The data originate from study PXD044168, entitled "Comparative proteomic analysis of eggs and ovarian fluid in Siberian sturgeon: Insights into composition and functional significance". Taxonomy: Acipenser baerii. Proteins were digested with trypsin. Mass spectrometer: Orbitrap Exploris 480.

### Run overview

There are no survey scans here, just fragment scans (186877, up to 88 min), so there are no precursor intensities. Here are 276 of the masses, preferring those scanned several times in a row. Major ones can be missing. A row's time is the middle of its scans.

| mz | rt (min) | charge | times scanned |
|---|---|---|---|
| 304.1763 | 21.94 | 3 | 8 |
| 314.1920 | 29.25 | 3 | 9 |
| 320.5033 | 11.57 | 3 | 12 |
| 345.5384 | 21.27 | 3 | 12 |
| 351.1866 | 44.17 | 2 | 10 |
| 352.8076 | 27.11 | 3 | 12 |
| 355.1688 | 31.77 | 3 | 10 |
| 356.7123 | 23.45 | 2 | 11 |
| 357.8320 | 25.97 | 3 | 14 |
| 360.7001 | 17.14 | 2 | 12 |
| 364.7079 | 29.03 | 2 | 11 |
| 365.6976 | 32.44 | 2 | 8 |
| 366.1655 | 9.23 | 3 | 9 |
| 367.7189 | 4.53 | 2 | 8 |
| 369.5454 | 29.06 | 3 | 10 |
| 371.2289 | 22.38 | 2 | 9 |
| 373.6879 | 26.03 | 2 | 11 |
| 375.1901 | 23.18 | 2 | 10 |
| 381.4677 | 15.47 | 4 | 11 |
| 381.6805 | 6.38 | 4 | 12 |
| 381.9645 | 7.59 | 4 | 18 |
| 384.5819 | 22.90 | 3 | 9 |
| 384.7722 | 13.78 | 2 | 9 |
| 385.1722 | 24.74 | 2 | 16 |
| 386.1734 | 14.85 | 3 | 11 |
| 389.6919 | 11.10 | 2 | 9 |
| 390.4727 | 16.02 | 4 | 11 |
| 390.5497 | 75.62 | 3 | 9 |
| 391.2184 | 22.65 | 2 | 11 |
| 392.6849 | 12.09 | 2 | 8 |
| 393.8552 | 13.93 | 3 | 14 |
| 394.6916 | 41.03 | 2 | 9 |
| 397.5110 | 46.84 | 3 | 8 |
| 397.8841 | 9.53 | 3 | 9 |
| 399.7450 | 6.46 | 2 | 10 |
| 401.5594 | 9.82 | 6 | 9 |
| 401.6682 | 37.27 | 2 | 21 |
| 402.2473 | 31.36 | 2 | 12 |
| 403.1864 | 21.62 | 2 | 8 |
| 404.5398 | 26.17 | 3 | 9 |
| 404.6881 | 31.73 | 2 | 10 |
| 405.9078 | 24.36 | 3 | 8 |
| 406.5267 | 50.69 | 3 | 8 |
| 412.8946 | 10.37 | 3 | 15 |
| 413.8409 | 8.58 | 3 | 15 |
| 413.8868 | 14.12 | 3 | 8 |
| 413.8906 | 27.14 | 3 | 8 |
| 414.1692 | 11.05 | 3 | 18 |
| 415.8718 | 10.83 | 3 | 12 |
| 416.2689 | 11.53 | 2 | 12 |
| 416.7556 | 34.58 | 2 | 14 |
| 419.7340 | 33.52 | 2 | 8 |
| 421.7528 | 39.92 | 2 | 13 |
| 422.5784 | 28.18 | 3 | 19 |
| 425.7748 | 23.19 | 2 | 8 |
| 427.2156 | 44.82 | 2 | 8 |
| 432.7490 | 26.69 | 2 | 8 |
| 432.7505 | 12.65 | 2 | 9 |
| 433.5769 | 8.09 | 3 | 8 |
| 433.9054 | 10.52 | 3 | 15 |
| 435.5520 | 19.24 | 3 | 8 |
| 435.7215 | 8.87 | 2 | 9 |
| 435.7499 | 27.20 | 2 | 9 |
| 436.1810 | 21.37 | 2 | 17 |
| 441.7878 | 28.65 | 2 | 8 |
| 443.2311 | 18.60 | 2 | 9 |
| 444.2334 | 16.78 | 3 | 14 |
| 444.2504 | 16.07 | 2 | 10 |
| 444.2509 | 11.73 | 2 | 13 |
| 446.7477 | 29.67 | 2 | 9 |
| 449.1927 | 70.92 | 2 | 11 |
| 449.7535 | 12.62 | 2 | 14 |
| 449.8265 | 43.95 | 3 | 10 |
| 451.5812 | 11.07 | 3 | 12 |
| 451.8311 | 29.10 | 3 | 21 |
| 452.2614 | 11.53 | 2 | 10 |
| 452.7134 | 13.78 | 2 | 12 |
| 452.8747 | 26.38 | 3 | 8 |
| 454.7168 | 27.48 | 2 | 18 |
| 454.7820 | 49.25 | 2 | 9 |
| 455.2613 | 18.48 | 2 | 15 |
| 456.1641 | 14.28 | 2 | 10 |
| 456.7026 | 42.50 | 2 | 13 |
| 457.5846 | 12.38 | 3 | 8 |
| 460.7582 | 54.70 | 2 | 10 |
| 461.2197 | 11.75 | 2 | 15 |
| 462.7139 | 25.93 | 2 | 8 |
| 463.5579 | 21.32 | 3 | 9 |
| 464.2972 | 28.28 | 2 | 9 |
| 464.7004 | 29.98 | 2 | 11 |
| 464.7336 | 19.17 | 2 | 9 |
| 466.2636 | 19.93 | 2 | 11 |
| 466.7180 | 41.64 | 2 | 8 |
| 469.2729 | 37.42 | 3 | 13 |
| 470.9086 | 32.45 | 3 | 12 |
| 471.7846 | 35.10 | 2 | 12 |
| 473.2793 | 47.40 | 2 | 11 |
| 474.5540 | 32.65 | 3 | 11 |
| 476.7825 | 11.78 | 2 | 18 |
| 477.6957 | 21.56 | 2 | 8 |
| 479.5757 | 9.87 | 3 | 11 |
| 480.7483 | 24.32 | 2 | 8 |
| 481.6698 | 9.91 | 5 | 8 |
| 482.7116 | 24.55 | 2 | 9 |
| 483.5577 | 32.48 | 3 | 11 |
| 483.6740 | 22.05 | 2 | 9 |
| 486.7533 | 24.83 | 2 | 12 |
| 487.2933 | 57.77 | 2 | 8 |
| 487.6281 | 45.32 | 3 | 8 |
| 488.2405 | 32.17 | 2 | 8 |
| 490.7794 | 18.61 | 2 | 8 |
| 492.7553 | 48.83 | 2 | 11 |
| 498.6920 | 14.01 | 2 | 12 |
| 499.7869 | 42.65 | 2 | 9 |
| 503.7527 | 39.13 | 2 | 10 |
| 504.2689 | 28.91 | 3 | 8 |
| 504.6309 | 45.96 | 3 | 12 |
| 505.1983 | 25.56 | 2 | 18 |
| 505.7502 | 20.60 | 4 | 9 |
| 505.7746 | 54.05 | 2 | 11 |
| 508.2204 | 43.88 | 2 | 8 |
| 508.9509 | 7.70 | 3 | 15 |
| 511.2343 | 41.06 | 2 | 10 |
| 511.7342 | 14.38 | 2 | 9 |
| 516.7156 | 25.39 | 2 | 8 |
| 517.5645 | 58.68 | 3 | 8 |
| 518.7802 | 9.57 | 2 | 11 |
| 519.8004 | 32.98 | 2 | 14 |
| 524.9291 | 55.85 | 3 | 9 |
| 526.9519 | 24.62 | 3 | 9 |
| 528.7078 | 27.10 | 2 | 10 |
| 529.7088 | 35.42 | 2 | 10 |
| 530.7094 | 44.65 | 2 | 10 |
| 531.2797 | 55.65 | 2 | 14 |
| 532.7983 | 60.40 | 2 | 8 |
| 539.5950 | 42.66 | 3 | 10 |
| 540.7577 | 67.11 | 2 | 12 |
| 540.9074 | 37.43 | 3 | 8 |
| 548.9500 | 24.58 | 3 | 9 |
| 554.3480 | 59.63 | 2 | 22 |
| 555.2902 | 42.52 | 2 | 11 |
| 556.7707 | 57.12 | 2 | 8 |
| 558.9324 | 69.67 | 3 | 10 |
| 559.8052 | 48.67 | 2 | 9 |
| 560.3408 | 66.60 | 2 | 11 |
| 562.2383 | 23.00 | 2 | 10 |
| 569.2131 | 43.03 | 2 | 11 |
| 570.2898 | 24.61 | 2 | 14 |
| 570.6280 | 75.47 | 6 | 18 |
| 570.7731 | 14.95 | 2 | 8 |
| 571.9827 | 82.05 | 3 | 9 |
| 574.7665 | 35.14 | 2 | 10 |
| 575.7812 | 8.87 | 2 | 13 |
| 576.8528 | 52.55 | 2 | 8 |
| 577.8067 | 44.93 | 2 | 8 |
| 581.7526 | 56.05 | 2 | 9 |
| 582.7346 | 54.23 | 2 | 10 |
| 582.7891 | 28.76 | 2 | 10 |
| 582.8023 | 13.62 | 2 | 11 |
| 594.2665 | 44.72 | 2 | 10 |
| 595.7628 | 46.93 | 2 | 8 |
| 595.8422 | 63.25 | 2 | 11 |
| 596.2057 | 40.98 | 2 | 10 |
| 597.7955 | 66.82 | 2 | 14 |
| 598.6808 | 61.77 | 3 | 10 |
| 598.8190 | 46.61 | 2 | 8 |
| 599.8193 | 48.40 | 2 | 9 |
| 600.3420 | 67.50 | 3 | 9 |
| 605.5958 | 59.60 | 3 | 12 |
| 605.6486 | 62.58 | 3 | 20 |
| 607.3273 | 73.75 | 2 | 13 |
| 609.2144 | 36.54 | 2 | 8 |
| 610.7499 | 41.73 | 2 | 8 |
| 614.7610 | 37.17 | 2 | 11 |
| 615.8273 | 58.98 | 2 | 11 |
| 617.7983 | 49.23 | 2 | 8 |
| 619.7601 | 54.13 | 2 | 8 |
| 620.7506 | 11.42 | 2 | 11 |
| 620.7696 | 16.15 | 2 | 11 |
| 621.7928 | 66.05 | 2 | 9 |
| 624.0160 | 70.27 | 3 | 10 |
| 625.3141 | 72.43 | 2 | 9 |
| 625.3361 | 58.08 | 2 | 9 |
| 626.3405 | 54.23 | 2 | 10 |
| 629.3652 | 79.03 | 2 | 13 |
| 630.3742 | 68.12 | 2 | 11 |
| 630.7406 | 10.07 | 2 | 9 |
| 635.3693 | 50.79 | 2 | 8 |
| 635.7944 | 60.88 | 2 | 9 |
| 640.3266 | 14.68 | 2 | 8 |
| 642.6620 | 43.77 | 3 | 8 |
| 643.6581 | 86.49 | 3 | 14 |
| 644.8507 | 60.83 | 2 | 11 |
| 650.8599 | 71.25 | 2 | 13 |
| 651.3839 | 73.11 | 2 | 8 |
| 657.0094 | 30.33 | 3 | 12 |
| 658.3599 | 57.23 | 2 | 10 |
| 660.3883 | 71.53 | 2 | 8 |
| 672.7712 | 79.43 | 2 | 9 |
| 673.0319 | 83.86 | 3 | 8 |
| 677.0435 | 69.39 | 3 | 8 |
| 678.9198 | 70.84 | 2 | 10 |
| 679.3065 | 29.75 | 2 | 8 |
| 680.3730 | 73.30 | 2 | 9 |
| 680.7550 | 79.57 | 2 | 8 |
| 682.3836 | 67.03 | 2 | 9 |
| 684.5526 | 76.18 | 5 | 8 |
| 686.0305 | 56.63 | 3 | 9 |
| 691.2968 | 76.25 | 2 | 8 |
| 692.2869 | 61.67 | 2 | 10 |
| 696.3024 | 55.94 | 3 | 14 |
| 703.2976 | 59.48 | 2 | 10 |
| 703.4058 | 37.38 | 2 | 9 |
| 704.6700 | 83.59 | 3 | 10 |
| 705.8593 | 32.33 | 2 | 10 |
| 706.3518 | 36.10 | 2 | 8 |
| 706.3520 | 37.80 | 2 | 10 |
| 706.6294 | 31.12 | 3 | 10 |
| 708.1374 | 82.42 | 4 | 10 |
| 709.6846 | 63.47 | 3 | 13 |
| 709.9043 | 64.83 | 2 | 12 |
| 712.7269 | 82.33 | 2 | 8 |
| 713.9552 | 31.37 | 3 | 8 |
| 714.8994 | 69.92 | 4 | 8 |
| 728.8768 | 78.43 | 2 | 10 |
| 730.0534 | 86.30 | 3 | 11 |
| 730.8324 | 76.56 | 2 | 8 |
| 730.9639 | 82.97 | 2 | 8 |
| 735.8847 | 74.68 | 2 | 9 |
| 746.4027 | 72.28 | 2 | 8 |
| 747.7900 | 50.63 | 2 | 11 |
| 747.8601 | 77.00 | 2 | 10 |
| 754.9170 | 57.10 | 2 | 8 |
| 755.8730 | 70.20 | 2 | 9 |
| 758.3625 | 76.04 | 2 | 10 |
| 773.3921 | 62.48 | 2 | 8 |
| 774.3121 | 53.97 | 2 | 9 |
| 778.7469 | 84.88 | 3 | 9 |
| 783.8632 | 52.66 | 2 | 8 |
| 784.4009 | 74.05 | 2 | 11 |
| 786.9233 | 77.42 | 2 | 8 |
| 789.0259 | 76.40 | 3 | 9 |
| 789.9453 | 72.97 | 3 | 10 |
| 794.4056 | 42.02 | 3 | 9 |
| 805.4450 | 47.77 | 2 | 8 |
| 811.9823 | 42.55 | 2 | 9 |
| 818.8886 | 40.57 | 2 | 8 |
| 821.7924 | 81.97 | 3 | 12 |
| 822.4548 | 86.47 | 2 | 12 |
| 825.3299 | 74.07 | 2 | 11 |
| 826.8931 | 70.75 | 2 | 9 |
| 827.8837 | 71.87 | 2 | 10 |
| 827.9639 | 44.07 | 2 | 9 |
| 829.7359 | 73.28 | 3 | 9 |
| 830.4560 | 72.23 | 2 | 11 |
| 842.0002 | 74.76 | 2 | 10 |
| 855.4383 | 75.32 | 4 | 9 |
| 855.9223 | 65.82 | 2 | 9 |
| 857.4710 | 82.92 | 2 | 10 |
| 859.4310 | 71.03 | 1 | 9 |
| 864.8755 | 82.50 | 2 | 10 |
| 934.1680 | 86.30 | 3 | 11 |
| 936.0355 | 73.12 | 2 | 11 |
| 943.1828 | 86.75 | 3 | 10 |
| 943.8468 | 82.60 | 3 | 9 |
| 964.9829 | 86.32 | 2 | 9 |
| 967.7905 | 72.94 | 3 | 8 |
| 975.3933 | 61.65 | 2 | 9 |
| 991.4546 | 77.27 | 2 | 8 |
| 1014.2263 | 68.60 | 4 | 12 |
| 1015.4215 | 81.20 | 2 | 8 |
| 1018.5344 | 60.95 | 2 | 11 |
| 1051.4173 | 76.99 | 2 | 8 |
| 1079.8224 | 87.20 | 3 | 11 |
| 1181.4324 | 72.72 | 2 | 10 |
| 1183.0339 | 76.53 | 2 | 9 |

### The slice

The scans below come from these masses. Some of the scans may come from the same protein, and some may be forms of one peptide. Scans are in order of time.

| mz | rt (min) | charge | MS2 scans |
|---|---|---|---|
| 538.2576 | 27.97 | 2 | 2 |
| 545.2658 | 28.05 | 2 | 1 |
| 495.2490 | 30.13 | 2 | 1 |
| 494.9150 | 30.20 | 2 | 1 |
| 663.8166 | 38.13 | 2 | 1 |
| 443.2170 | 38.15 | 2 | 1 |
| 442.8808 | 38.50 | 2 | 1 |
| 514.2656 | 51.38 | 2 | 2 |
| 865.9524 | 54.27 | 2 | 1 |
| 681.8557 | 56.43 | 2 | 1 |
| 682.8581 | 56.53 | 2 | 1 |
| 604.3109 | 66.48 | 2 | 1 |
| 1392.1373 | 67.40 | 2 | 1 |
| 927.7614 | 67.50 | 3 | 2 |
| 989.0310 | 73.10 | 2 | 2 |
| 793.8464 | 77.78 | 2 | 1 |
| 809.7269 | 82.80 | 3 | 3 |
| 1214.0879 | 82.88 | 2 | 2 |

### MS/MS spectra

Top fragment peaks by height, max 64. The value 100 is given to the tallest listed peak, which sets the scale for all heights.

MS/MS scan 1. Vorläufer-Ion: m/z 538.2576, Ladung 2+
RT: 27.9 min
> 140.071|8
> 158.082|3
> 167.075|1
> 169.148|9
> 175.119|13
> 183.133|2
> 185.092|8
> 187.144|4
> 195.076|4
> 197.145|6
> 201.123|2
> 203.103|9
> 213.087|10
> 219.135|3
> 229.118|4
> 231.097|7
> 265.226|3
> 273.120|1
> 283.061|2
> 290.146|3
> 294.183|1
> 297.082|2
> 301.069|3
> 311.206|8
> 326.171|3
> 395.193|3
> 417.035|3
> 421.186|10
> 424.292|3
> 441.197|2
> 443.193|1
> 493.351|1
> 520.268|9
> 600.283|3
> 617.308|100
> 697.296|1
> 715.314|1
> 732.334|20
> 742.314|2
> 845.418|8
Peak identities:
- y(5)+, 617.308
- y(6)+, 732.334
- y(1)+, 175.119
- b(2)-H2O+, 213.087
- y(3)+, 421.186
- a(2)+, 203.103
- y(7)+, 845.418
- b(2)+, 231.097
- int. ID, 229.118
- b(3)-H2O+, 326.171
- y(5)-NH3+, 600.283
- y(2)+, 290.146
- int. ID-CO, 201.123
- b(4)-H2O+, 441.197
- y(2)-NH3+, 273.120
- int. DPVM, 443.193
- y(6)-NH3+, 715.314
Proposed peptide: ETIDPVMDR [0.99]
Source protein: a variant or close relative of Tubulin alpha-1C chain (EOD39_8755, A0A444U2W1, Acipenser ruthenus)

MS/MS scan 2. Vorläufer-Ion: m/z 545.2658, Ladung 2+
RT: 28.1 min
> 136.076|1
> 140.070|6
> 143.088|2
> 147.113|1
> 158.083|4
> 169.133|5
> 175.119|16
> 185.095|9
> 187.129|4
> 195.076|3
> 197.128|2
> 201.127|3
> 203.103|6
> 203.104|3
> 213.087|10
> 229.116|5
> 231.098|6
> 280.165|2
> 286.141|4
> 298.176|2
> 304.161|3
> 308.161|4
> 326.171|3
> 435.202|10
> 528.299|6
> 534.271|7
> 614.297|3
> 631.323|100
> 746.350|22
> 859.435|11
Peak identities:
- y(5)+, 631.323
- y(6)+, 746.350
- y(1)+, 175.119
- y(7)+, 859.435
- y(3)+, 435.202
- b(2)-H2O+, 213.087
- y(4)+, 534.271
- b(2)+, 231.098
- a(2)+, 203.103
- int. ID, 229.116
- int. PV-CO, 169.133
- b(3)-H2O+, 326.171
- y(5)-NH3+, 614.297
- y(2)+, 304.161
- int. PV, 197.128
Proposed peptide: ETIDPVMER [0.99]
Source protein: Tubulin alpha-1C chain (EOD39_8755, A0A444U2W1, Acipenser ruthenus)

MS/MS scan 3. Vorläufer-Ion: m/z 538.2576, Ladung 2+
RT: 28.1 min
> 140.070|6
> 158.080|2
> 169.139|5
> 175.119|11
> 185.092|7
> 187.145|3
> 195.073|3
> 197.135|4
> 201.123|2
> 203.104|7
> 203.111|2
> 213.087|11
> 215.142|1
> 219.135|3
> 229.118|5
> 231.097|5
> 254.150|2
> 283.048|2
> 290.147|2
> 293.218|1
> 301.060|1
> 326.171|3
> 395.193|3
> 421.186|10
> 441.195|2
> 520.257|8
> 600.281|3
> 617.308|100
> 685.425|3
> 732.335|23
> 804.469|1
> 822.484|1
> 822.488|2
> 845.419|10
Same precursor as scan 1 and at about the same time. Shared peaks include scan 1's b(2)+, y(1)+, y(2)+, y(3)+, y(5)+, y(6)+ and y(7)+.
Peak identities:
- y(5)+, 617.308
- y(6)+, 732.335
- y(1)+, 175.119
- b(2)-H2O+, 213.087
- y(7)+, 845.419
- y(3)+, 421.186
- y(4)+, 520.257
- a(2)+, 203.104
- b(2)+, 231.097
- int. ID, 229.118
- y(5)-NH3+, 600.281
- b(3)-H2O+, 326.171
- y(2)+, 290.147
- b(4)-H2O+, 441.195
- int. ID-CO, 201.123
Proposed peptide: ETIDPVMDR [0.99]
Source protein: a variant or close relative of Tubulin alpha-1C chain (EOD39_8755, A0A444U2W1, Acipenser ruthenus)

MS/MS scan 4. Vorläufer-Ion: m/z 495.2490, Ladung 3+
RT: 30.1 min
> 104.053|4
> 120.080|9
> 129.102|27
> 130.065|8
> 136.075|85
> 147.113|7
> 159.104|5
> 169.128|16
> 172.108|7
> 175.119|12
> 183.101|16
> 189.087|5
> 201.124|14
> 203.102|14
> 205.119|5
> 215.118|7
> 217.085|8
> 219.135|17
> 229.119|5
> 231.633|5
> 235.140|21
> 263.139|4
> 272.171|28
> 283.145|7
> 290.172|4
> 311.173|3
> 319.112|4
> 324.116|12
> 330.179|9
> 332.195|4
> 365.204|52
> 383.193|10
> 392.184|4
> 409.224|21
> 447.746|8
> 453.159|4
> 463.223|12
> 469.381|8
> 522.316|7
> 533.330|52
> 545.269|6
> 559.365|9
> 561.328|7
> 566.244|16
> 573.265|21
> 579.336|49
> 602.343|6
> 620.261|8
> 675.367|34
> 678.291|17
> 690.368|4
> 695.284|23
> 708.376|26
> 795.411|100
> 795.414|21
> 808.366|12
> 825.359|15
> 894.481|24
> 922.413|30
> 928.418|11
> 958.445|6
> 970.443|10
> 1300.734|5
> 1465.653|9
Peak identities:
- b(3)+, 365.204
- a(5)+, 533.330
- b(6)+, 675.367
- y(7)+, 922.413
- y(5)+, 695.284
- y(4)+, 566.244
- y(1)+, 175.119
- y(2)+, 324.116
- y(6)+, 808.366
- b(5)+, 561.328
- b(4)++, 231.633
- y(3)+, 453.159
- int. PVN, 311.173
Proposed peptide: RAHPVNIEIEC(+45.99)R isolated at M+1 [0.99]
Source protein: ZP domain-containing protein (AOXY_G25888, A0AAD8CWQ0, Acipenser oxyrinchus)

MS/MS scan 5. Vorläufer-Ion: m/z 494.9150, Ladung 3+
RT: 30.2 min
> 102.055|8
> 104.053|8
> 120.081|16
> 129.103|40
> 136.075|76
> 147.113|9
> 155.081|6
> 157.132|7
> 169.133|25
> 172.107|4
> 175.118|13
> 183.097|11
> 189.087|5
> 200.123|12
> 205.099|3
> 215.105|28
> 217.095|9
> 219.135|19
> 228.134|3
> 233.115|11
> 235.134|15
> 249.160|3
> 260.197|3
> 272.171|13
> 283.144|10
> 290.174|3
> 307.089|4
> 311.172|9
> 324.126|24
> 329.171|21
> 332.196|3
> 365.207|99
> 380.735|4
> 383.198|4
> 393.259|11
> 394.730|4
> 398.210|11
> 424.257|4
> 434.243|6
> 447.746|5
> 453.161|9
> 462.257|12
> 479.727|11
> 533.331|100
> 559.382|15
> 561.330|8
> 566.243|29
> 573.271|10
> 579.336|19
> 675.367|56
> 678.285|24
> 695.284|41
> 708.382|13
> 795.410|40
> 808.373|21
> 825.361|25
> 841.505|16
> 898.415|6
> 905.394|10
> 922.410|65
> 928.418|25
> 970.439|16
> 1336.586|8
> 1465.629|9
Peak identities:
- a(5)+, 533.331
- b(3)+, 365.207
- y(7)+, 922.410
- b(6)+, 675.367
- y(5)+, 695.284
- y(4)+, 566.243
- y(6)+, 808.373
- y(1)+, 175.118
- b(4)+, 462.257
- y(7)-NH3+, 905.394
- y(3)+, 453.161
- int. PVN, 311.172
- immonium E, 102.055
- b(5)+, 561.330
- y(2)-NH3+, 307.089
- int. PVNI, 424.257
- b(7)++, 394.730
Proposed peptide: RAHPVNIEIEC(+45.99)R [0.99]
Source protein: ZP domain-containing protein (AOXY_G25888, A0AAD8CWQ0, Acipenser oxyrinchus)

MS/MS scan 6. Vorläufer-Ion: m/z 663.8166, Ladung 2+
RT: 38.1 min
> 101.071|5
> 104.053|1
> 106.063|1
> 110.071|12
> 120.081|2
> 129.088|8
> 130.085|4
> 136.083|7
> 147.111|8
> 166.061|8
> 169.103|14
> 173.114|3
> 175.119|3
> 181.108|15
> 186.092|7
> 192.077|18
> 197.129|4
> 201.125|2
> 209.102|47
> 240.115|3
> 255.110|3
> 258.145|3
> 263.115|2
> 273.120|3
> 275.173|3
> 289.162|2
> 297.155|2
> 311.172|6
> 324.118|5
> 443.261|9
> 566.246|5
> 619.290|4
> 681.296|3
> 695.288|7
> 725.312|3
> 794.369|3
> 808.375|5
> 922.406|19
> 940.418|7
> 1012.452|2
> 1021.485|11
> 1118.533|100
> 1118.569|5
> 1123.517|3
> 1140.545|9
Relative to scan 5, this peptide measures about 156.10 Da lighter. Shared peaks include scan 5's y(1)+, y(4)+, y(5)+, y(6)+ and y(7)+. Moved by the same mass: scan 5's b(3)+ to 209.102 (b(2)+ here).
Peak identities:
- y(9)+, 1118.533
- b(2)+, 209.102
- y(7)+, 922.406
- a(2)+, 181.108
- immonium H, 110.071
- y(8)+, 1021.485
- y(5)+, 695.288
- int. PVN, 311.172
- y(2)+, 324.118
- y(6)+, 808.375
- y(4)+, 566.246
- y(10)-H2O++, 619.290
- int. PV, 197.129
- y(1)+, 175.119
Proposed peptide: AHPVNIEIEC(+45.99)R [0.99]
Source protein: ZP domain-containing protein (AOXY_G25888, A0AAD8CWQ0, Acipenser oxyrinchus)

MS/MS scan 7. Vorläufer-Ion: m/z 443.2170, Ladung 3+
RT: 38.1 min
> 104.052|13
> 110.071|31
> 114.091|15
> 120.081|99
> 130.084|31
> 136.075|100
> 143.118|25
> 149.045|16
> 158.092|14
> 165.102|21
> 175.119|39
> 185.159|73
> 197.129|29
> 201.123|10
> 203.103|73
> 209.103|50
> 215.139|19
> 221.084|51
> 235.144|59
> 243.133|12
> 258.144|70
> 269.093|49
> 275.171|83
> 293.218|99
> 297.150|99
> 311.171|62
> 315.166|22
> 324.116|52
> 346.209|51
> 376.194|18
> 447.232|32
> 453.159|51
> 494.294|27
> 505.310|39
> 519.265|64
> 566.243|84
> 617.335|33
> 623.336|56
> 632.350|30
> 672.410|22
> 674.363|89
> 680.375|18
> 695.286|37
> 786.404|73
Peak identities:
- y(4)+, 566.243
- b(5)+, 519.265
- int. PVN, 311.171
- y(2)+, 324.116
- y(3)+, 453.159
- b(2)+, 209.103
- y(1)+, 175.119
- y(5)+, 695.286
- immonium H, 110.071
- b(6)+, 632.350
- y(1)-NH3+, 158.092
Proposed peptide: AHPVNIEIEC(+45.99)R isolated at M+1 [0.99]
Source protein: ZP domain-containing protein (AOXY_G25888, A0AAD8CWQ0, Acipenser oxyrinchus)

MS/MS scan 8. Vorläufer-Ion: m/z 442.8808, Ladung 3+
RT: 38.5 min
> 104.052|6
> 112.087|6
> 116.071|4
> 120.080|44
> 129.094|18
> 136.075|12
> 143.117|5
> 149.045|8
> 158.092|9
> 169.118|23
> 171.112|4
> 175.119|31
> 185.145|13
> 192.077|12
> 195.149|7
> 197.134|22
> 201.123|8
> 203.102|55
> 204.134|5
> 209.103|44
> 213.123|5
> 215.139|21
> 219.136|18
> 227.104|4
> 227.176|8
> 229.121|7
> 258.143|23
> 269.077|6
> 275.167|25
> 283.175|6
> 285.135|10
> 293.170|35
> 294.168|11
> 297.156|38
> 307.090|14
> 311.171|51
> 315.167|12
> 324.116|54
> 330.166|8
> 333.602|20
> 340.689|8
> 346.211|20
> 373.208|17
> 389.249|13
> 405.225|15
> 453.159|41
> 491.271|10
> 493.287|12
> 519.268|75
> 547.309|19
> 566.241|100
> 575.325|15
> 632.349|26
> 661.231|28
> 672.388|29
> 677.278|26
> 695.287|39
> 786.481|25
Same neutral mass as scan 6, in a different charge state and at about the same time. The peaks in common include scan 6's b(2)+, y(1)+, y(2)+, y(4)+ and y(5)+.
Peak identities:
- y(4)+, 566.241
- b(5)+, 519.268
- y(2)+, 324.116
- int. PVN, 311.171
- b(2)+, 209.103
- y(3)+, 453.159
- y(5)+, 695.287
- y(1)+, 175.119
- b(6)+, 632.349
- y(5)-H2O+, 677.278
- b(4)+, 405.225
- y(2)-NH3+, 307.090
- a(5)+, 491.271
- y(1)-NH3+, 158.092
- immonium R-NH3, 112.087
Proposed peptide: AHPVNIEIEC(+45.99)R [0.99]
Source protein: ZP domain-containing protein (AOXY_G25888, A0AAD8CWQ0, Acipenser oxyrinchus)

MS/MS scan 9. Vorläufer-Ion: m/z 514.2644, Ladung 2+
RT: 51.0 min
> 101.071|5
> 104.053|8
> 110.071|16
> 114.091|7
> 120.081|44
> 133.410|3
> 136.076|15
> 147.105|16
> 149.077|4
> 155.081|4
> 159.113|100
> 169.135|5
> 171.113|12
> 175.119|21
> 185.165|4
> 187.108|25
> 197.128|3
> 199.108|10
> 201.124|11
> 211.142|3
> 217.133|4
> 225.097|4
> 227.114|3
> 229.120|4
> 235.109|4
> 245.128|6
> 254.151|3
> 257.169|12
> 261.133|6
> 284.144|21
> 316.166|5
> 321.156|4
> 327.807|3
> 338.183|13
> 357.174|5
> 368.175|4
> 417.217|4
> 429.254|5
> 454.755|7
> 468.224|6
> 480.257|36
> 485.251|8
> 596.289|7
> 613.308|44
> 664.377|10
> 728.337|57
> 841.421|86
Peak identities:
- a(2)+, 159.113
- y(6)+, 841.421
- y(5)+, 728.337
- immonium F, 120.081
- y(4)+, 613.308
- b(2)+, 187.108
- y(1)+, 175.119
- immonium Y, 136.076
- y(2)+, 338.183
- int. LD-CO, 201.124
- y(3)+, 485.251
- y(4)-NH3+, 596.289
- y(3)-NH3+, 468.224
- int. LDQ, 357.174
- immonium Q, 101.071
- y(2)-NH3+, 321.156
- int. LD, 229.120
Proposed peptide: SVLDQFYR [0.99]
Source protein: Eukaryotic translation initiation factor 5 (Eif5, A0AAD8CFD5, Acipenser oxyrinchus)

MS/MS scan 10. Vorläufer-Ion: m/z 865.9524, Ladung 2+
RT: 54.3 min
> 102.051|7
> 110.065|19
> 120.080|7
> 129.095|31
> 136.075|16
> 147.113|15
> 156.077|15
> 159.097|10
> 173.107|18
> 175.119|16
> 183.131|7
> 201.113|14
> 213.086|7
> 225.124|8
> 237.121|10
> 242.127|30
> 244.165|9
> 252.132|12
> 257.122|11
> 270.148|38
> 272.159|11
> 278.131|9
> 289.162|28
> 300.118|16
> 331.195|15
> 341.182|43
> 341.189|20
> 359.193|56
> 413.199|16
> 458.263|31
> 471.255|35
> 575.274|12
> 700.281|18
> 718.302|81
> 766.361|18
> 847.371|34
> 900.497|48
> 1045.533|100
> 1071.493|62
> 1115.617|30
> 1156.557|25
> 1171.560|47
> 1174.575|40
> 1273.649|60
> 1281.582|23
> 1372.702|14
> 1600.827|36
Peak identities:
- y(9)+, 1045.533
- y(11)+, 1273.649
- b(4)+, 359.193
- b(4)-H2O+, 341.182
- y(10)+, 1174.575
- b(3)-H2O+, 270.148
- y(4)+, 471.255
- b(5)+, 458.263
- y(10)-H2O+, 1156.557
- immonium Y, 136.075
- y(1)+, 156.077
- y(12)+, 1372.702
- int. TAV, 272.159
- y(2)+, 257.122
Proposed peptide: VSTAVVEPYNSILTTH [0.90]
Source protein: Tubulin alpha-1C chain (EOD39_8755, A0A444U2W1, Acipenser ruthenus)

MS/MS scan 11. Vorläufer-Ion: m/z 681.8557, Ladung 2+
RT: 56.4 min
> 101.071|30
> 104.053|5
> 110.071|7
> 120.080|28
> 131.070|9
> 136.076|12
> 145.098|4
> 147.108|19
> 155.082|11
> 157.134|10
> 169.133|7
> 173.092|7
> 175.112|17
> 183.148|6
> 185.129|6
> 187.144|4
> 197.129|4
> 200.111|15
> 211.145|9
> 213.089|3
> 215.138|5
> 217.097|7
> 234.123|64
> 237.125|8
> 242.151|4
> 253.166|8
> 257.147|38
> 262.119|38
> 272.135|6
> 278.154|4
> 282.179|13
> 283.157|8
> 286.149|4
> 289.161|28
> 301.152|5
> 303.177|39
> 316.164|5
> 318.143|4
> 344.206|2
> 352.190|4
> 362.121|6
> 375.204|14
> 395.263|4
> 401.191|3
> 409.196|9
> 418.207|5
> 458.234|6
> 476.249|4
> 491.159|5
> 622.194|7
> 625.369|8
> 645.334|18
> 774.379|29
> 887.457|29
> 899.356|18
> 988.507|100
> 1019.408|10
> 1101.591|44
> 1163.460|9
Peak identities:
- y(8)+, 988.507
- a(2)+, 234.123
- y(9)+, 1101.591
- y(2)+, 303.177
- b(2)+, 262.119
- immonium Q, 101.071
- y(7)+, 887.457
- y(6)+, 774.379
- immonium F, 120.080
- y(5)+, 645.334
- b(3)+, 375.204
- b(4)-H2O+, 458.234
- y(3)+, 418.207
- int. IT, 215.138
- b(4)+, 476.249
- int. IT-H2O, 197.129
- int. IT-CO, 187.144
- y(2)-NH3+, 286.149
Proposed peptide: NFITLENLDQR [0.99]
Source protein: Small ribosomal subunit protein mS26 (EOD39_11816, A0A444UMN9, Acipenser ruthenus)

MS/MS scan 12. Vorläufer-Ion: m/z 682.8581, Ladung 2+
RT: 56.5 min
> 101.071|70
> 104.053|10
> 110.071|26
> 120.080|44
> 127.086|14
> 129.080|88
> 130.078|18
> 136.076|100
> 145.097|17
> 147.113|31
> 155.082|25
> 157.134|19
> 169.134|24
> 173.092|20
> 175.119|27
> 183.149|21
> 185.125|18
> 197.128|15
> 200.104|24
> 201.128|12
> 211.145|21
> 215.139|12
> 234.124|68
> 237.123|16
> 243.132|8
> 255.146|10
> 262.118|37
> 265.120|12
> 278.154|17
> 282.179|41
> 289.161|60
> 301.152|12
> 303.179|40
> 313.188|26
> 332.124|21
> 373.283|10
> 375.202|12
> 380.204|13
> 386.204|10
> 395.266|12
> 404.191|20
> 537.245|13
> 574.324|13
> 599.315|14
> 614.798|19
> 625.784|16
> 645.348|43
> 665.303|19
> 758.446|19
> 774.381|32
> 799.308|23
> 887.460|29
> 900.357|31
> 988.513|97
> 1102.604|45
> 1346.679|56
Peak identities:
- y(8)+, 988.513
- immonium Q, 101.071
- a(2)+, 234.124
- immonium F, 120.080
- y(2)+, 303.179
- b(2)+, 262.118
- y(6)+, 774.381
- y(7)+, 887.460
- y(1)+, 175.119
- b(3)+, 375.202
Proposed peptide: NFITLENLDQR isolated at M+2 [0.99]
Source protein: Small ribosomal subunit protein mS26 (EOD39_11816, A0A444UMN9, Acipenser ruthenus)

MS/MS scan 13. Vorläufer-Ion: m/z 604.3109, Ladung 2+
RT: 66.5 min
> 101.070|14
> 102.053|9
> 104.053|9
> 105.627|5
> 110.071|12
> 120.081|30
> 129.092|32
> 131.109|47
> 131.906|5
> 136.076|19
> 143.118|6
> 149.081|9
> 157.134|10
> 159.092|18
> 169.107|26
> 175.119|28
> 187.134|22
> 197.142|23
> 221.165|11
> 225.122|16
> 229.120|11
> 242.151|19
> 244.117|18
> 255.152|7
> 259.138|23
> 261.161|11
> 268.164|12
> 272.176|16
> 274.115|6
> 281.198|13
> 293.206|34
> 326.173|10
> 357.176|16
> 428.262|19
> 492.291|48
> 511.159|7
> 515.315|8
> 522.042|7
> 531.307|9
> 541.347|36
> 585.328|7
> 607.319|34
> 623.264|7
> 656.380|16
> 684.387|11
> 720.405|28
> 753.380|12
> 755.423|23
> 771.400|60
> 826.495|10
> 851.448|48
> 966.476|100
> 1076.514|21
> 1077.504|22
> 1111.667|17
Peak identities:
- y(8)+, 966.476
- y(4)+, 492.291
- y(7)+, 851.448
- y(5)+, 607.319
- immonium F, 120.081
- y(6)+, 720.405
- y(1)+, 175.119
- y(9)-NH3+, 1077.504
- y(9)-H2O+, 1076.514
- b(2)+, 242.151
- b(3)+, 357.176
- b(2)-NH3+, 225.122
- immonium Q, 101.070
- immonium M, 104.053
Proposed peptide: LQDMLDGFIR [0.99]
Source protein: Eukaryotic translation initiation factor 5 (Eif5, A0AAD8CFD5, Acipenser oxyrinchus)

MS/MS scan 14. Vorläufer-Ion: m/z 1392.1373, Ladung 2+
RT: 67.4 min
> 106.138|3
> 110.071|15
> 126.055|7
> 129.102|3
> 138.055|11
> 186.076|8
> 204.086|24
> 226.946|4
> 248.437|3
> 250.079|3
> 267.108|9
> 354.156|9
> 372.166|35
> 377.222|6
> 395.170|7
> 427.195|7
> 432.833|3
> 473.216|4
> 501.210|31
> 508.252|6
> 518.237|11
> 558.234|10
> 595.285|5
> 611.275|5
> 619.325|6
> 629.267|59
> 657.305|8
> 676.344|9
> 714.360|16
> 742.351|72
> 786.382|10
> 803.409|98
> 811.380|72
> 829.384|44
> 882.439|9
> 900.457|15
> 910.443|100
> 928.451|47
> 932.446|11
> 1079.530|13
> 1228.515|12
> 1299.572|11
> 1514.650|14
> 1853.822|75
Peak identities:
- b(8)-H2O+, 910.443
- y(7)+, 803.409
- y(16)+, 1853.822
- b(6)+, 742.351
- b(7)-H2O+, 811.380
- b(5)+, 629.267
- b(8)+, 928.451
- b(7)+, 829.384
- b(3)+, 372.166
- b(4)+, 501.210
- a(6)+, 714.360
- immonium H, 110.071
- a(8)+, 900.457
- y(13)+, 1514.650
- y(9)+, 1079.530
- y(10)+, 1228.515
- y(8)+, 932.446
- int. YHEQ, 558.234
- y(7)-NH3+, 786.382
- int. HE, 267.108
- b(3)-H2O+, 354.156
- int. PSNQMV, 657.305
- int. HEQ, 395.170
- int. PSNQ, 427.195
- y(5)+, 619.325
- y(3)+, 377.222
- int. HEQL, 508.252
- a(4)+, 473.216
- y(1)-H2O+, 129.102
Proposed peptide: AYHEQLSVPEITNAC(+45.99)FEPSNQMVK isolated at M+2 [0.99]
Source protein: a variant or close relative of Tubulin alpha-1C chain (EOD39_8755, A0A444U2W1, Acipenser ruthenus)

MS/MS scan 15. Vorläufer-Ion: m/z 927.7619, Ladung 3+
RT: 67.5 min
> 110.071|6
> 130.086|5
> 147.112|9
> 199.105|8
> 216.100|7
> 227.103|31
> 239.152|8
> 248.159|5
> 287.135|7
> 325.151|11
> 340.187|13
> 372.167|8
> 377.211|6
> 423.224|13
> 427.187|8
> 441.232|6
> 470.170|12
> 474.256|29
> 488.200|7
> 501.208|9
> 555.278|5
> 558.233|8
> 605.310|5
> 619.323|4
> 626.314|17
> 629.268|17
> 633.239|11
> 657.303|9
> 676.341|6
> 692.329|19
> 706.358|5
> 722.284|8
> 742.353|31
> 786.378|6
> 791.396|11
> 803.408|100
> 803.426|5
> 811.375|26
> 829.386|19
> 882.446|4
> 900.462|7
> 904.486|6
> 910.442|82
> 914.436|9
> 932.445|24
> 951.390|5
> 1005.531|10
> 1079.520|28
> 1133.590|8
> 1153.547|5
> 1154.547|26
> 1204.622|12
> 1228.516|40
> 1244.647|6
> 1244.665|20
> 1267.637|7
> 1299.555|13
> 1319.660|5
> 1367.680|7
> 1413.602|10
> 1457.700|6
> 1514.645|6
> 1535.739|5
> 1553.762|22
Peak identities:
- y(7)+, 803.408
- b(8)-H2O+, 910.442
- y(10)+, 1228.516
- int. PE, 227.103
- b(6)+, 742.353
- y(9)+, 1079.520
- b(10)+, 1154.547
- b(7)-H2O+, 811.375
- y(8)+, 932.445
- b(14)+, 1553.762
- b(7)+, 829.386
- int. PEITNA, 626.314
- b(5)+, 629.268
- y(11)+, 1299.555
- int. PEI, 340.187
- y(12)+, 1413.602
- y(1)+, 147.112
- int. PSNQMV, 657.303
- y(8)-H2O+, 914.436
- b(4)+, 501.208
- int. YHEQ, 558.233
- b(3)+, 372.167
- b(11)+, 1267.637
- int. TNA, 287.135
- y(13)+, 1514.645
- y(7)-NH3+, 786.378
- int. PEIT, 441.232
- immonium H, 110.071
- int. PEITN, 555.278
- y(6)+, 706.358
- y(1)-NH3+, 130.086
- b(14)-H2O+, 1535.739
- y(5)+, 619.323
Proposed peptide: AYHEQLSVPEITNAC(+45.99)FEPSNQMVK [0.99]
Source protein: a variant or close relative of Tubulin alpha-1C chain (EOD39_8755, A0A444U2W1, Acipenser ruthenus)

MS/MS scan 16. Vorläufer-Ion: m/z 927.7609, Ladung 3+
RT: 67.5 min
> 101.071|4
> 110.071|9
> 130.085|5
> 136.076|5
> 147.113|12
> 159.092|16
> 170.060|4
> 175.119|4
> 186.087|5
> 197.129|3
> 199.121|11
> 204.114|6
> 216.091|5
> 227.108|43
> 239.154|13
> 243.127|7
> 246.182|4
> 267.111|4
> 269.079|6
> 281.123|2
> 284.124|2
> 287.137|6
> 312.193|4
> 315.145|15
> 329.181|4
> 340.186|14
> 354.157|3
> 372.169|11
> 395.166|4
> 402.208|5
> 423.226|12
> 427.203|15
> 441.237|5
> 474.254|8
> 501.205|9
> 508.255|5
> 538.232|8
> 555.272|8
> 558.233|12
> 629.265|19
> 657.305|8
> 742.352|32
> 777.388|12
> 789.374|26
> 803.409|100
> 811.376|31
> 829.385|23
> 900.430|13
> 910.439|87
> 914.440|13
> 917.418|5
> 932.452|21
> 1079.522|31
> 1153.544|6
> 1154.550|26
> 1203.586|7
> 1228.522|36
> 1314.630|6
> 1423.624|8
The same precursor as scan 15 and at about the same time. Shared peaks include that scan's b(6)+, b(7)+, b(10)+, y(1)+, y(7)+, y(8)+, y(9)+ and y(10)+.
Peak identities:
- y(7)+, 803.409
- b(8)-H2O+, 910.439
- y(10)+, 1228.522
- b(6)+, 742.352
- b(7)-H2O+, 811.376
- y(9)+, 1079.522
- b(10)+, 1154.550
- b(7)+, 829.385
- y(8)+, 932.452
- b(5)+, 629.265
- int. PEI, 340.186
- y(8)-H2O+, 914.440
- b(14)++, 777.388
- y(1)+, 147.113
- int. YHEQ, 558.233
- b(3)+, 372.169
- b(4)+, 501.205
- immonium H, 110.071
- int. PSNQMV, 657.305
- int. TNA, 287.137
- y(7)++, 402.208
- int. PEIT, 441.237
- immonium Y, 136.076
- y(1)-NH3+, 130.085
- int. NA, 186.087
- int. HEQL, 508.255
- immonium Q, 101.071
- int. HE, 267.111
- y(2)+, 246.182
- int. HEQ, 395.166
- int. QLS, 329.181
- b(3)-H2O+, 354.157
- int. VP, 197.129
Proposed peptide: AYHEQLSVPEITNAC(+45.99)FEPSNQMVK [0.99]
Source protein: a variant or close relative of Tubulin alpha-1C chain (EOD39_8755, A0A444U2W1, Acipenser ruthenus)

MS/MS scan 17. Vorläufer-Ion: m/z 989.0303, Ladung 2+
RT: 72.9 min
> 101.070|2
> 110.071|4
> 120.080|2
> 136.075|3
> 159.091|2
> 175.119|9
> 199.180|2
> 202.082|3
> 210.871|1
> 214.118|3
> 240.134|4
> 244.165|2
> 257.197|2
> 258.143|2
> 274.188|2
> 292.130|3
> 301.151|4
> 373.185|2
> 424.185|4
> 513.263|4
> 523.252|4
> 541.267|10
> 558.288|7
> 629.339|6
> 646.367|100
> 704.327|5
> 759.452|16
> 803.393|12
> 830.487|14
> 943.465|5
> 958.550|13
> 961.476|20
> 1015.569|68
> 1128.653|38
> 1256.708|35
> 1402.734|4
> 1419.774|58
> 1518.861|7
Peak identities:
- y(5)+, 646.367
- y(9)+, 1015.569
- y(12)+, 1419.774
- y(10)+, 1128.653
- y(11)+, 1256.708
- y(6)+, 759.452
- y(7)+, 830.487
- y(8)+, 958.550
- b(6)-NH3+, 541.267
- y(1)+, 175.119
- y(13)+, 1518.861
- b(6)+, 558.288
- y(5)-NH3+, 629.339
- b(7)-NH3+, 704.327
- y(12)-NH3+, 1402.734
- int. SNV, 301.151
- b(3)-H2O+, 240.134
- immonium Y, 136.075
- int. NV, 214.118
- int. YQ, 292.130
- int. SN, 202.082
- y(2)+, 274.188
- int. PFQ, 373.185
- immonium Q, 101.070
- b(3)+, 258.143
- immonium F, 120.080
Proposed peptide: GSLSNVYQLGQAIPFQVR [0.99]
Source protein: ZP domain-containing protein (AOXY_G25888, A0AAD8CWQ0, Acipenser oxyrinchus)

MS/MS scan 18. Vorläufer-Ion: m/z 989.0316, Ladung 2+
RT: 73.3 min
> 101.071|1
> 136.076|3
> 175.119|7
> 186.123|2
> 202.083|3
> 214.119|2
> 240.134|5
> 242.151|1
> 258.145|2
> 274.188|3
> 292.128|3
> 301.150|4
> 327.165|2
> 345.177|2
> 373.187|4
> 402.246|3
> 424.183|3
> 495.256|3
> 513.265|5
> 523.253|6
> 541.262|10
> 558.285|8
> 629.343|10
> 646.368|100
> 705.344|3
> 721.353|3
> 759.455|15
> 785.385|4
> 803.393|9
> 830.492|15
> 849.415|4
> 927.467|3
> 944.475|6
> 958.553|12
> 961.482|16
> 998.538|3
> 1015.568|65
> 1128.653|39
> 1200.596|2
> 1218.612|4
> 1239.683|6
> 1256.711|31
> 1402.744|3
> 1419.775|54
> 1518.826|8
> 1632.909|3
Same precursor as scan 17 and at about the same time. Shared peaks include scan 17's y(5)+, y(6)+, y(7)+, y(8)+, y(9)+, y(10)+, y(11)+ and y(12)+.
Peak identities:
- y(5)+, 646.368
- y(9)+, 1015.568
- y(12)+, 1419.775
- y(10)+, 1128.653
- y(11)+, 1256.711
- y(6)+, 759.455
- y(7)+, 830.492
- y(8)+, 958.553
- b(6)-NH3+, 541.262
- y(5)-NH3+, 629.343
- b(6)+, 558.285
- y(1)+, 175.119
- b(9)-H2O+, 944.475
- y(11)-NH3+, 1239.683
- b(3)-H2O+, 240.134
- b(8)+, 849.415
- int. SNV, 301.150
- b(12)+, 1218.612
- int. PFQ, 373.187
- b(7)+, 721.353
- y(9)-NH3+, 998.538
- y(12)-NH3+, 1402.744
- y(3)+, 402.246
- immonium Y, 136.076
- int. YQ, 292.128
- int. SN, 202.083
- y(2)+, 274.188
- b(12)-H2O+, 1200.596
- b(4)+, 345.177
- int. NV-CO, 186.123
- int. NV, 214.119
- b(4)-H2O+, 327.165
- b(3)+, 258.145
- immonium Q, 101.071
- int. QL, 242.151
Proposed peptide: GSLSNVYQLGQAIPFQVR [0.99]
Source protein: ZP domain-containing protein (AOXY_G25888, A0AAD8CWQ0, Acipenser oxyrinchus)

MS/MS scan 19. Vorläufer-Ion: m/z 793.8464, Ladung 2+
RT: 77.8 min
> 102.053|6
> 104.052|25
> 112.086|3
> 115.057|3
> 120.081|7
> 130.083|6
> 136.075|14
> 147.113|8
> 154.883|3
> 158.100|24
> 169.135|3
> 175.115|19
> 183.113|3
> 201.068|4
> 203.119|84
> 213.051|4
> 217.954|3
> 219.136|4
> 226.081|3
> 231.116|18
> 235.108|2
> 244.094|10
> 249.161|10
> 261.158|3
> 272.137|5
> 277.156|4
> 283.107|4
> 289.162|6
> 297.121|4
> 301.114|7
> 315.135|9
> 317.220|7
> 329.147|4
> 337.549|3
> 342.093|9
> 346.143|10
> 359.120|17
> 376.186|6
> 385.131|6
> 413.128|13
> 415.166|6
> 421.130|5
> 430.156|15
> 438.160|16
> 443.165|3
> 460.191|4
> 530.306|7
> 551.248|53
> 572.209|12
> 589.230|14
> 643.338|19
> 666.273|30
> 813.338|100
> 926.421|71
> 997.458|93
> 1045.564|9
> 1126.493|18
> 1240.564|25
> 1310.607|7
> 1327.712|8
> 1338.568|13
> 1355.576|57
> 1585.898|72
Peak identities:
- y(6)+, 813.338
- y(8)+, 997.458
- a(2)+, 203.119
- y(7)+, 926.421
- y(11)+, 1355.576
- y(4)+, 551.248
- y(5)+, 666.273
- y(10)+, 1240.564
- immonium M, 104.052
- y(1)+, 175.115
- b(2)+, 231.116
- y(9)+, 1126.493
- int. DNE, 359.120
- y(3)+, 438.160
- int. DNEA, 430.156
- b(5)+, 589.230
- y(11)-NH3+, 1338.568
- b(5)-NH3+, 572.209
- b(3)+, 346.143
- int. NE, 244.094
- immonium F, 120.081
- y(2)+, 289.162
- int. IFD, 376.186
- y(2)-NH3+, 272.137
- y(3)-NH3+, 421.130
- int. VDN, 329.147
- b(4)+, 460.191
- immonium R-NH3, 112.086
- int. NE-H2O, 226.081
- b(4)-NH3+, 443.165
- int. IF, 261.158
Proposed peptide: MVDNEAIFDIC(+45.99)NR isolated at M+1 [0.99]
Source protein: Tubulin alpha-1C chain (EOD39_8755, A0A444U2W1, Acipenser ruthenus)

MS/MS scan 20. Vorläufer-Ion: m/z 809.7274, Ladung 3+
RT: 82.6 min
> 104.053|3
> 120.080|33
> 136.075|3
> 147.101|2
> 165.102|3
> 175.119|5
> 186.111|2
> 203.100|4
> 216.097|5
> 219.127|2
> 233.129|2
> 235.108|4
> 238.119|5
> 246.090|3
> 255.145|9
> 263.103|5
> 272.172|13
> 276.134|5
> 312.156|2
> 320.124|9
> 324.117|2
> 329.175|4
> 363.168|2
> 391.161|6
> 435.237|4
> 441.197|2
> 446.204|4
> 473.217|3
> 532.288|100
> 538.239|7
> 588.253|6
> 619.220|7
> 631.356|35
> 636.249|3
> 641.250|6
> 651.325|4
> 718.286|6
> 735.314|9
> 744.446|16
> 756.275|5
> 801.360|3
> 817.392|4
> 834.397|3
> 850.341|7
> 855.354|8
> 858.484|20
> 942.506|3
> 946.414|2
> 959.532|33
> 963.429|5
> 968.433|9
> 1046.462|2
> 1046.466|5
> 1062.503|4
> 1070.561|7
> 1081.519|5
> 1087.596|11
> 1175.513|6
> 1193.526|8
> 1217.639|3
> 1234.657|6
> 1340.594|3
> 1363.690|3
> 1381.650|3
Peak identities:
- y(4)+, 532.288
- y(5)+, 631.356
- immonium F, 120.080
- y(8)+, 959.532
- y(7)+, 858.484
- y(6)+, 744.446
- y(2)+, 272.172
- y(9)+, 1087.596
- b(3)+, 320.124
- y(2)-NH3+, 255.145
- b(7)+, 735.314
- b(11)+, 1193.526
- b(6)-NH3+, 619.220
- y(9)-NH3+, 1070.561
- b(8)+, 850.341
- b(11)-H2O+, 1175.513
- b(4)+, 391.161
- y(10)+, 1234.657
- b(7)-NH3+, 718.286
- int. FQ, 276.134
- y(1)+, 175.119
- int. TN, 216.097
- b(2)+, 263.103
- b(9)+, 963.429
- y(3)+, 435.237
- a(2)+, 235.108
- y(8)-NH3+, 942.506
- y(10)-NH3+, 1217.639
- b(6)+, 636.249
- immonium Y, 136.075
- y(11)+, 1363.690
- b(12)+, 1340.594
- int. MN, 246.090
- immonium M, 104.053
- b(10)-H2O+, 1046.462
- a(4)+, 363.168
Proposed peptide: FDGAMNVDLTEFQTNLVPYPR [0.99]
Source protein: a variant or close relative of Tubulin alpha-1C chain (EOD39_8755, A0A444U2W1, Acipenser ruthenus)

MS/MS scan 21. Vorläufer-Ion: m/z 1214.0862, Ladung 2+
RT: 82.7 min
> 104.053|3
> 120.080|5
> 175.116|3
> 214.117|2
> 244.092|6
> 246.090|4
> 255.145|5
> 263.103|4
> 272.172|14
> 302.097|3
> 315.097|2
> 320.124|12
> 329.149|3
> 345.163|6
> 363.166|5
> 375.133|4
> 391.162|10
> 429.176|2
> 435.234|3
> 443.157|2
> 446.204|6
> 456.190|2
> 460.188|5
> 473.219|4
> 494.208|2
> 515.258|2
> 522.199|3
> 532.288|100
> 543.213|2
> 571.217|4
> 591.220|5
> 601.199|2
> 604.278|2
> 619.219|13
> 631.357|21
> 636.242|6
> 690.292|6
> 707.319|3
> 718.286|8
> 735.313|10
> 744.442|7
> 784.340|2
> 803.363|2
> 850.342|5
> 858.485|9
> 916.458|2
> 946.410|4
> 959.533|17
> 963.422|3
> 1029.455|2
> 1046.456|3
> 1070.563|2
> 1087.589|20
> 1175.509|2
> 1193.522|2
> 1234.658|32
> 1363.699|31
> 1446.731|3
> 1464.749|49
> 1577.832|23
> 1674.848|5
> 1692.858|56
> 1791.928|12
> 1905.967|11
Same neutral mass as scan 20, in a different charge state and at about the same time. The peaks in common include scan 20's y(4)+, y(5)+, y(6)+, y(7)+, y(8)+, y(9)+, y(10)+ and y(11)+.
Peak identities:
- y(4)+, 532.288
- y(14)+, 1692.858
- y(12)+, 1464.749
- y(10)+, 1234.658
- y(11)+, 1363.699
- y(13)+, 1577.832
- y(5)+, 631.357
- y(9)+, 1087.589
- y(8)+, 959.533
- y(2)+, 272.172
- b(6)-NH3+, 619.219
- y(15)+, 1791.928
- b(3)+, 320.124
- y(16)+, 1905.967
- b(4)+, 391.162
- b(7)+, 735.313
- y(7)+, 858.485
- b(7)-NH3+, 718.286
- y(6)+, 744.442
- b(6)+, 636.242
- int. DGA, 244.092
- y(14)-H2O+, 1674.848
- a(4)+, 363.166
- int. MNVD, 460.188
- b(8)+, 850.342
- y(2)-NH3+, 255.145
- immonium F, 120.080
- int. MN, 246.090
- b(2)+, 263.103
- int. DGAM, 375.133
- b(5)+, 522.199
- y(3)+, 435.234
- b(9)+, 963.422
- immonium M, 104.053
- y(12)-H2O+, 1446.731
- b(10)-H2O+, 1046.456
- a(7)+, 707.319
- y(4)-NH3+, 515.258
- y(9)-NH3+, 1070.563
- b(11)-H2O+, 1175.509
- int. NV, 214.117
- b(11)+, 1193.522
- a(5)+, 494.208
Proposed peptide: FDGAMNVDLTEFQTNLVPYPR [0.99]
Source protein: a variant or close relative of Tubulin alpha-1C chain (EOD39_8755, A0A444U2W1, Acipenser ruthenus)

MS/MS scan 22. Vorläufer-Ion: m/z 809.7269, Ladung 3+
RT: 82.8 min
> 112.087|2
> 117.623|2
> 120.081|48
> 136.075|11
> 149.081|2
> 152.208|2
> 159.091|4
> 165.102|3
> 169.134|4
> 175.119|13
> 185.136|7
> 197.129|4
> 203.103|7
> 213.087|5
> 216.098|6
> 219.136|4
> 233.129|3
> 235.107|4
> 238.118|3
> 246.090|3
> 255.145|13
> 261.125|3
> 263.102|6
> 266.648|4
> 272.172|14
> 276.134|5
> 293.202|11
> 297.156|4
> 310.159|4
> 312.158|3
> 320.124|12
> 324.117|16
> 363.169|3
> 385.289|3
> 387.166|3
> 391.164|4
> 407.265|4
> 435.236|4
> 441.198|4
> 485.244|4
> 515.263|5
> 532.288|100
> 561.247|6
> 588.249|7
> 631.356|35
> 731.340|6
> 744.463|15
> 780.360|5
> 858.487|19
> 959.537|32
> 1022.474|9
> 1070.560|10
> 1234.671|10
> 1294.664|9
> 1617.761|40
Same neutral mass as scan 21, in a different charge state and at about the same time. Recurring here: scan 21's b(4)+, y(2)+, y(3)+, y(4)+, y(5)+, y(7)+, y(8)+ and y(10)+.
Peak identities:
- y(4)+, 532.288
- immonium F, 120.081
- y(5)+, 631.356
- y(8)+, 959.537
- y(7)+, 858.487
- y(2)+, 272.172
- y(1)+, 175.119
- y(2)-NH3+, 255.145
- b(3)+, 320.124
- immonium Y, 136.075
- y(10)+, 1234.671
- y(9)-NH3+, 1070.560
- int. TN, 216.098
- b(2)+, 263.102
- y(4)-NH3+, 515.263
- int. FQ, 276.134
- b(4)+, 391.164
- int. VP, 197.129
- y(3)+, 435.236
- a(2)+, 235.107
- y(4)++, 266.648
- int. VP-CO, 169.134
- int. PY-CO, 233.129
- a(4)+, 363.169
- int. MN, 246.090
- int. PY, 261.125
- immonium R-NH3, 112.087
Proposed peptide: FDGAMNVDLTEFQTNLVPYPR [0.99]
Source protein: a variant or close relative of Tubulin alpha-1C chain (EOD39_8755, A0A444U2W1, Acipenser ruthenus)

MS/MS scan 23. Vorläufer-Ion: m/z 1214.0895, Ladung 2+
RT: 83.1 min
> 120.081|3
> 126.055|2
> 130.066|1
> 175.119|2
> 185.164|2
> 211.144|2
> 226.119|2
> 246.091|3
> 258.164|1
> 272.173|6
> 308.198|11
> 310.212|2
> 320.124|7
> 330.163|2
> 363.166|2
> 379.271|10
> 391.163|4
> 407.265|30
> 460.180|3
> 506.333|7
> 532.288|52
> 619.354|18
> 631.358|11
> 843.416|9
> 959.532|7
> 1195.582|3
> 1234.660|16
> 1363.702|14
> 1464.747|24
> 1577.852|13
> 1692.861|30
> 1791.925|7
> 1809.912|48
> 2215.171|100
The same neutral mass as scan 20, at another charge and at about the same time. Recurring here: scan 20's b(4)+, y(1)+, y(2)+, y(4)+, y(5)+, y(8)+, y(10)+ and y(11)+.
Peak identities:
- y(4)+, 532.288
- y(14)+, 1692.861
- y(12)+, 1464.747
- y(10)+, 1234.660
- y(11)+, 1363.702
- y(13)+, 1577.852
- y(5)+, 631.358
- b(3)+, 320.124
- y(8)+, 959.532
- y(15)+, 1791.925
- y(2)+, 272.173
- b(4)+, 391.163
- int. MN, 246.091
- immonium F, 120.081
- int. LVP, 310.212
- a(4)+, 363.166
- y(1)+, 175.119
Proposed peptide: FDGAMNVDLTEFQTNLVPYPR [0.99]
Source protein: a variant or close relative of Tubulin alpha-1C chain (EOD39_8755, A0A444U2W1, Acipenser ruthenus)

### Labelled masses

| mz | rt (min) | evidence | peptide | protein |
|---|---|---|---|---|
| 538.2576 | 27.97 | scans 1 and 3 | ETIDPVMDR | a variant or close relative of Tubulin alpha-1C chain (A0A444U2W1) |
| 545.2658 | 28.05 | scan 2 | ETIDPVMER | Tubulin alpha-1C chain (A0A444U2W1) |
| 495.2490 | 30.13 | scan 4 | RAHPVNIEIEC(+45.99)R isolated at M+1 | ZP domain-containing protein (A0AAD8CWQ0) |
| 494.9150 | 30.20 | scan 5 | RAHPVNIEIEC(+45.99)R | ZP domain-containing protein (A0AAD8CWQ0) |
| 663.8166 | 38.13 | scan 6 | AHPVNIEIEC(+45.99)R | ZP domain-containing protein (A0AAD8CWQ0) |
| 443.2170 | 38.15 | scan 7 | AHPVNIEIEC(+45.99)R isolated at M+1 | ZP domain-containing protein (A0AAD8CWQ0) |
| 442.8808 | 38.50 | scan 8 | AHPVNIEIEC(+45.99)R | ZP domain-containing protein (A0AAD8CWQ0) |
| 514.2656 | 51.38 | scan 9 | SVLDQFYR | Eif5 |
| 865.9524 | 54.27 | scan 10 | VSTAVVEPYNSILTTH | Tubulin alpha-1C chain (A0A444U2W1) |
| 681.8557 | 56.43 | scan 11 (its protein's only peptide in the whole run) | NFITLENLDQR | Small ribosomal subunit protein mS26 (A0A444UMN9) (rests on one peptide) |
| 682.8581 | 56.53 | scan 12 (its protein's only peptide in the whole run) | NFITLENLDQR isolated at M+2 | Small ribosomal subunit protein mS26 (A0A444UMN9) (rests on one peptide) |
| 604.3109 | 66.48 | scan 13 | LQDMLDGFIR | Eif5 |
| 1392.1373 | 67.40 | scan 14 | AYHEQLSVPEITNAC(+45.99)FEPSNQMVK isolated at M+2 | a variant or close relative of Tubulin alpha-1C chain (A0A444U2W1) |
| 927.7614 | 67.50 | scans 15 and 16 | AYHEQLSVPEITNAC(+45.99)FEPSNQMVK | a variant or close relative of Tubulin alpha-1C chain (A0A444U2W1) |
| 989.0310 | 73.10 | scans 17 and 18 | GSLSNVYQLGQAIPFQVR | ZP domain-containing protein (A0AAD8CWQ0) |
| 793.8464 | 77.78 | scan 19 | MVDNEAIFDIC(+45.99)NR isolated at M+1 | Tubulin alpha-1C chain (A0A444U2W1) |
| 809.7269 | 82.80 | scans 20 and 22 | FDGAMNVDLTEFQTNLVPYPR | a variant or close relative of Tubulin alpha-1C chain (A0A444U2W1) |
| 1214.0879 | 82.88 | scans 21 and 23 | FDGAMNVDLTEFQTNLVPYPR | a variant or close relative of Tubulin alpha-1C chain (A0A444U2W1) |

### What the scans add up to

- Scans 1, 2, 3, 10, 14, 15, 16, 19, 20, 21, 22 and 23: 6 peptides of Tubulin alpha-1C chain (EOD39_8755, A0A444U2W1, Acipenser ruthenus) or of its close relatives.
- Scans 4, 5, 6, 7, 8, 17 and 18: 3 peptides of ZP domain-containing protein (AOXY_G25888, A0AAD8CWQ0, Acipenser oxyrinchus). These scans cover residues 212-223 and 257-274 of its 310 residues.
- Scans 9 and 13: 2 peptides of Eukaryotic translation initiation factor 5 (Eif5, A0AAD8CFD5, Acipenser oxyrinchus). These scans cover residues 8-15 and 85-94 of its 432 residues.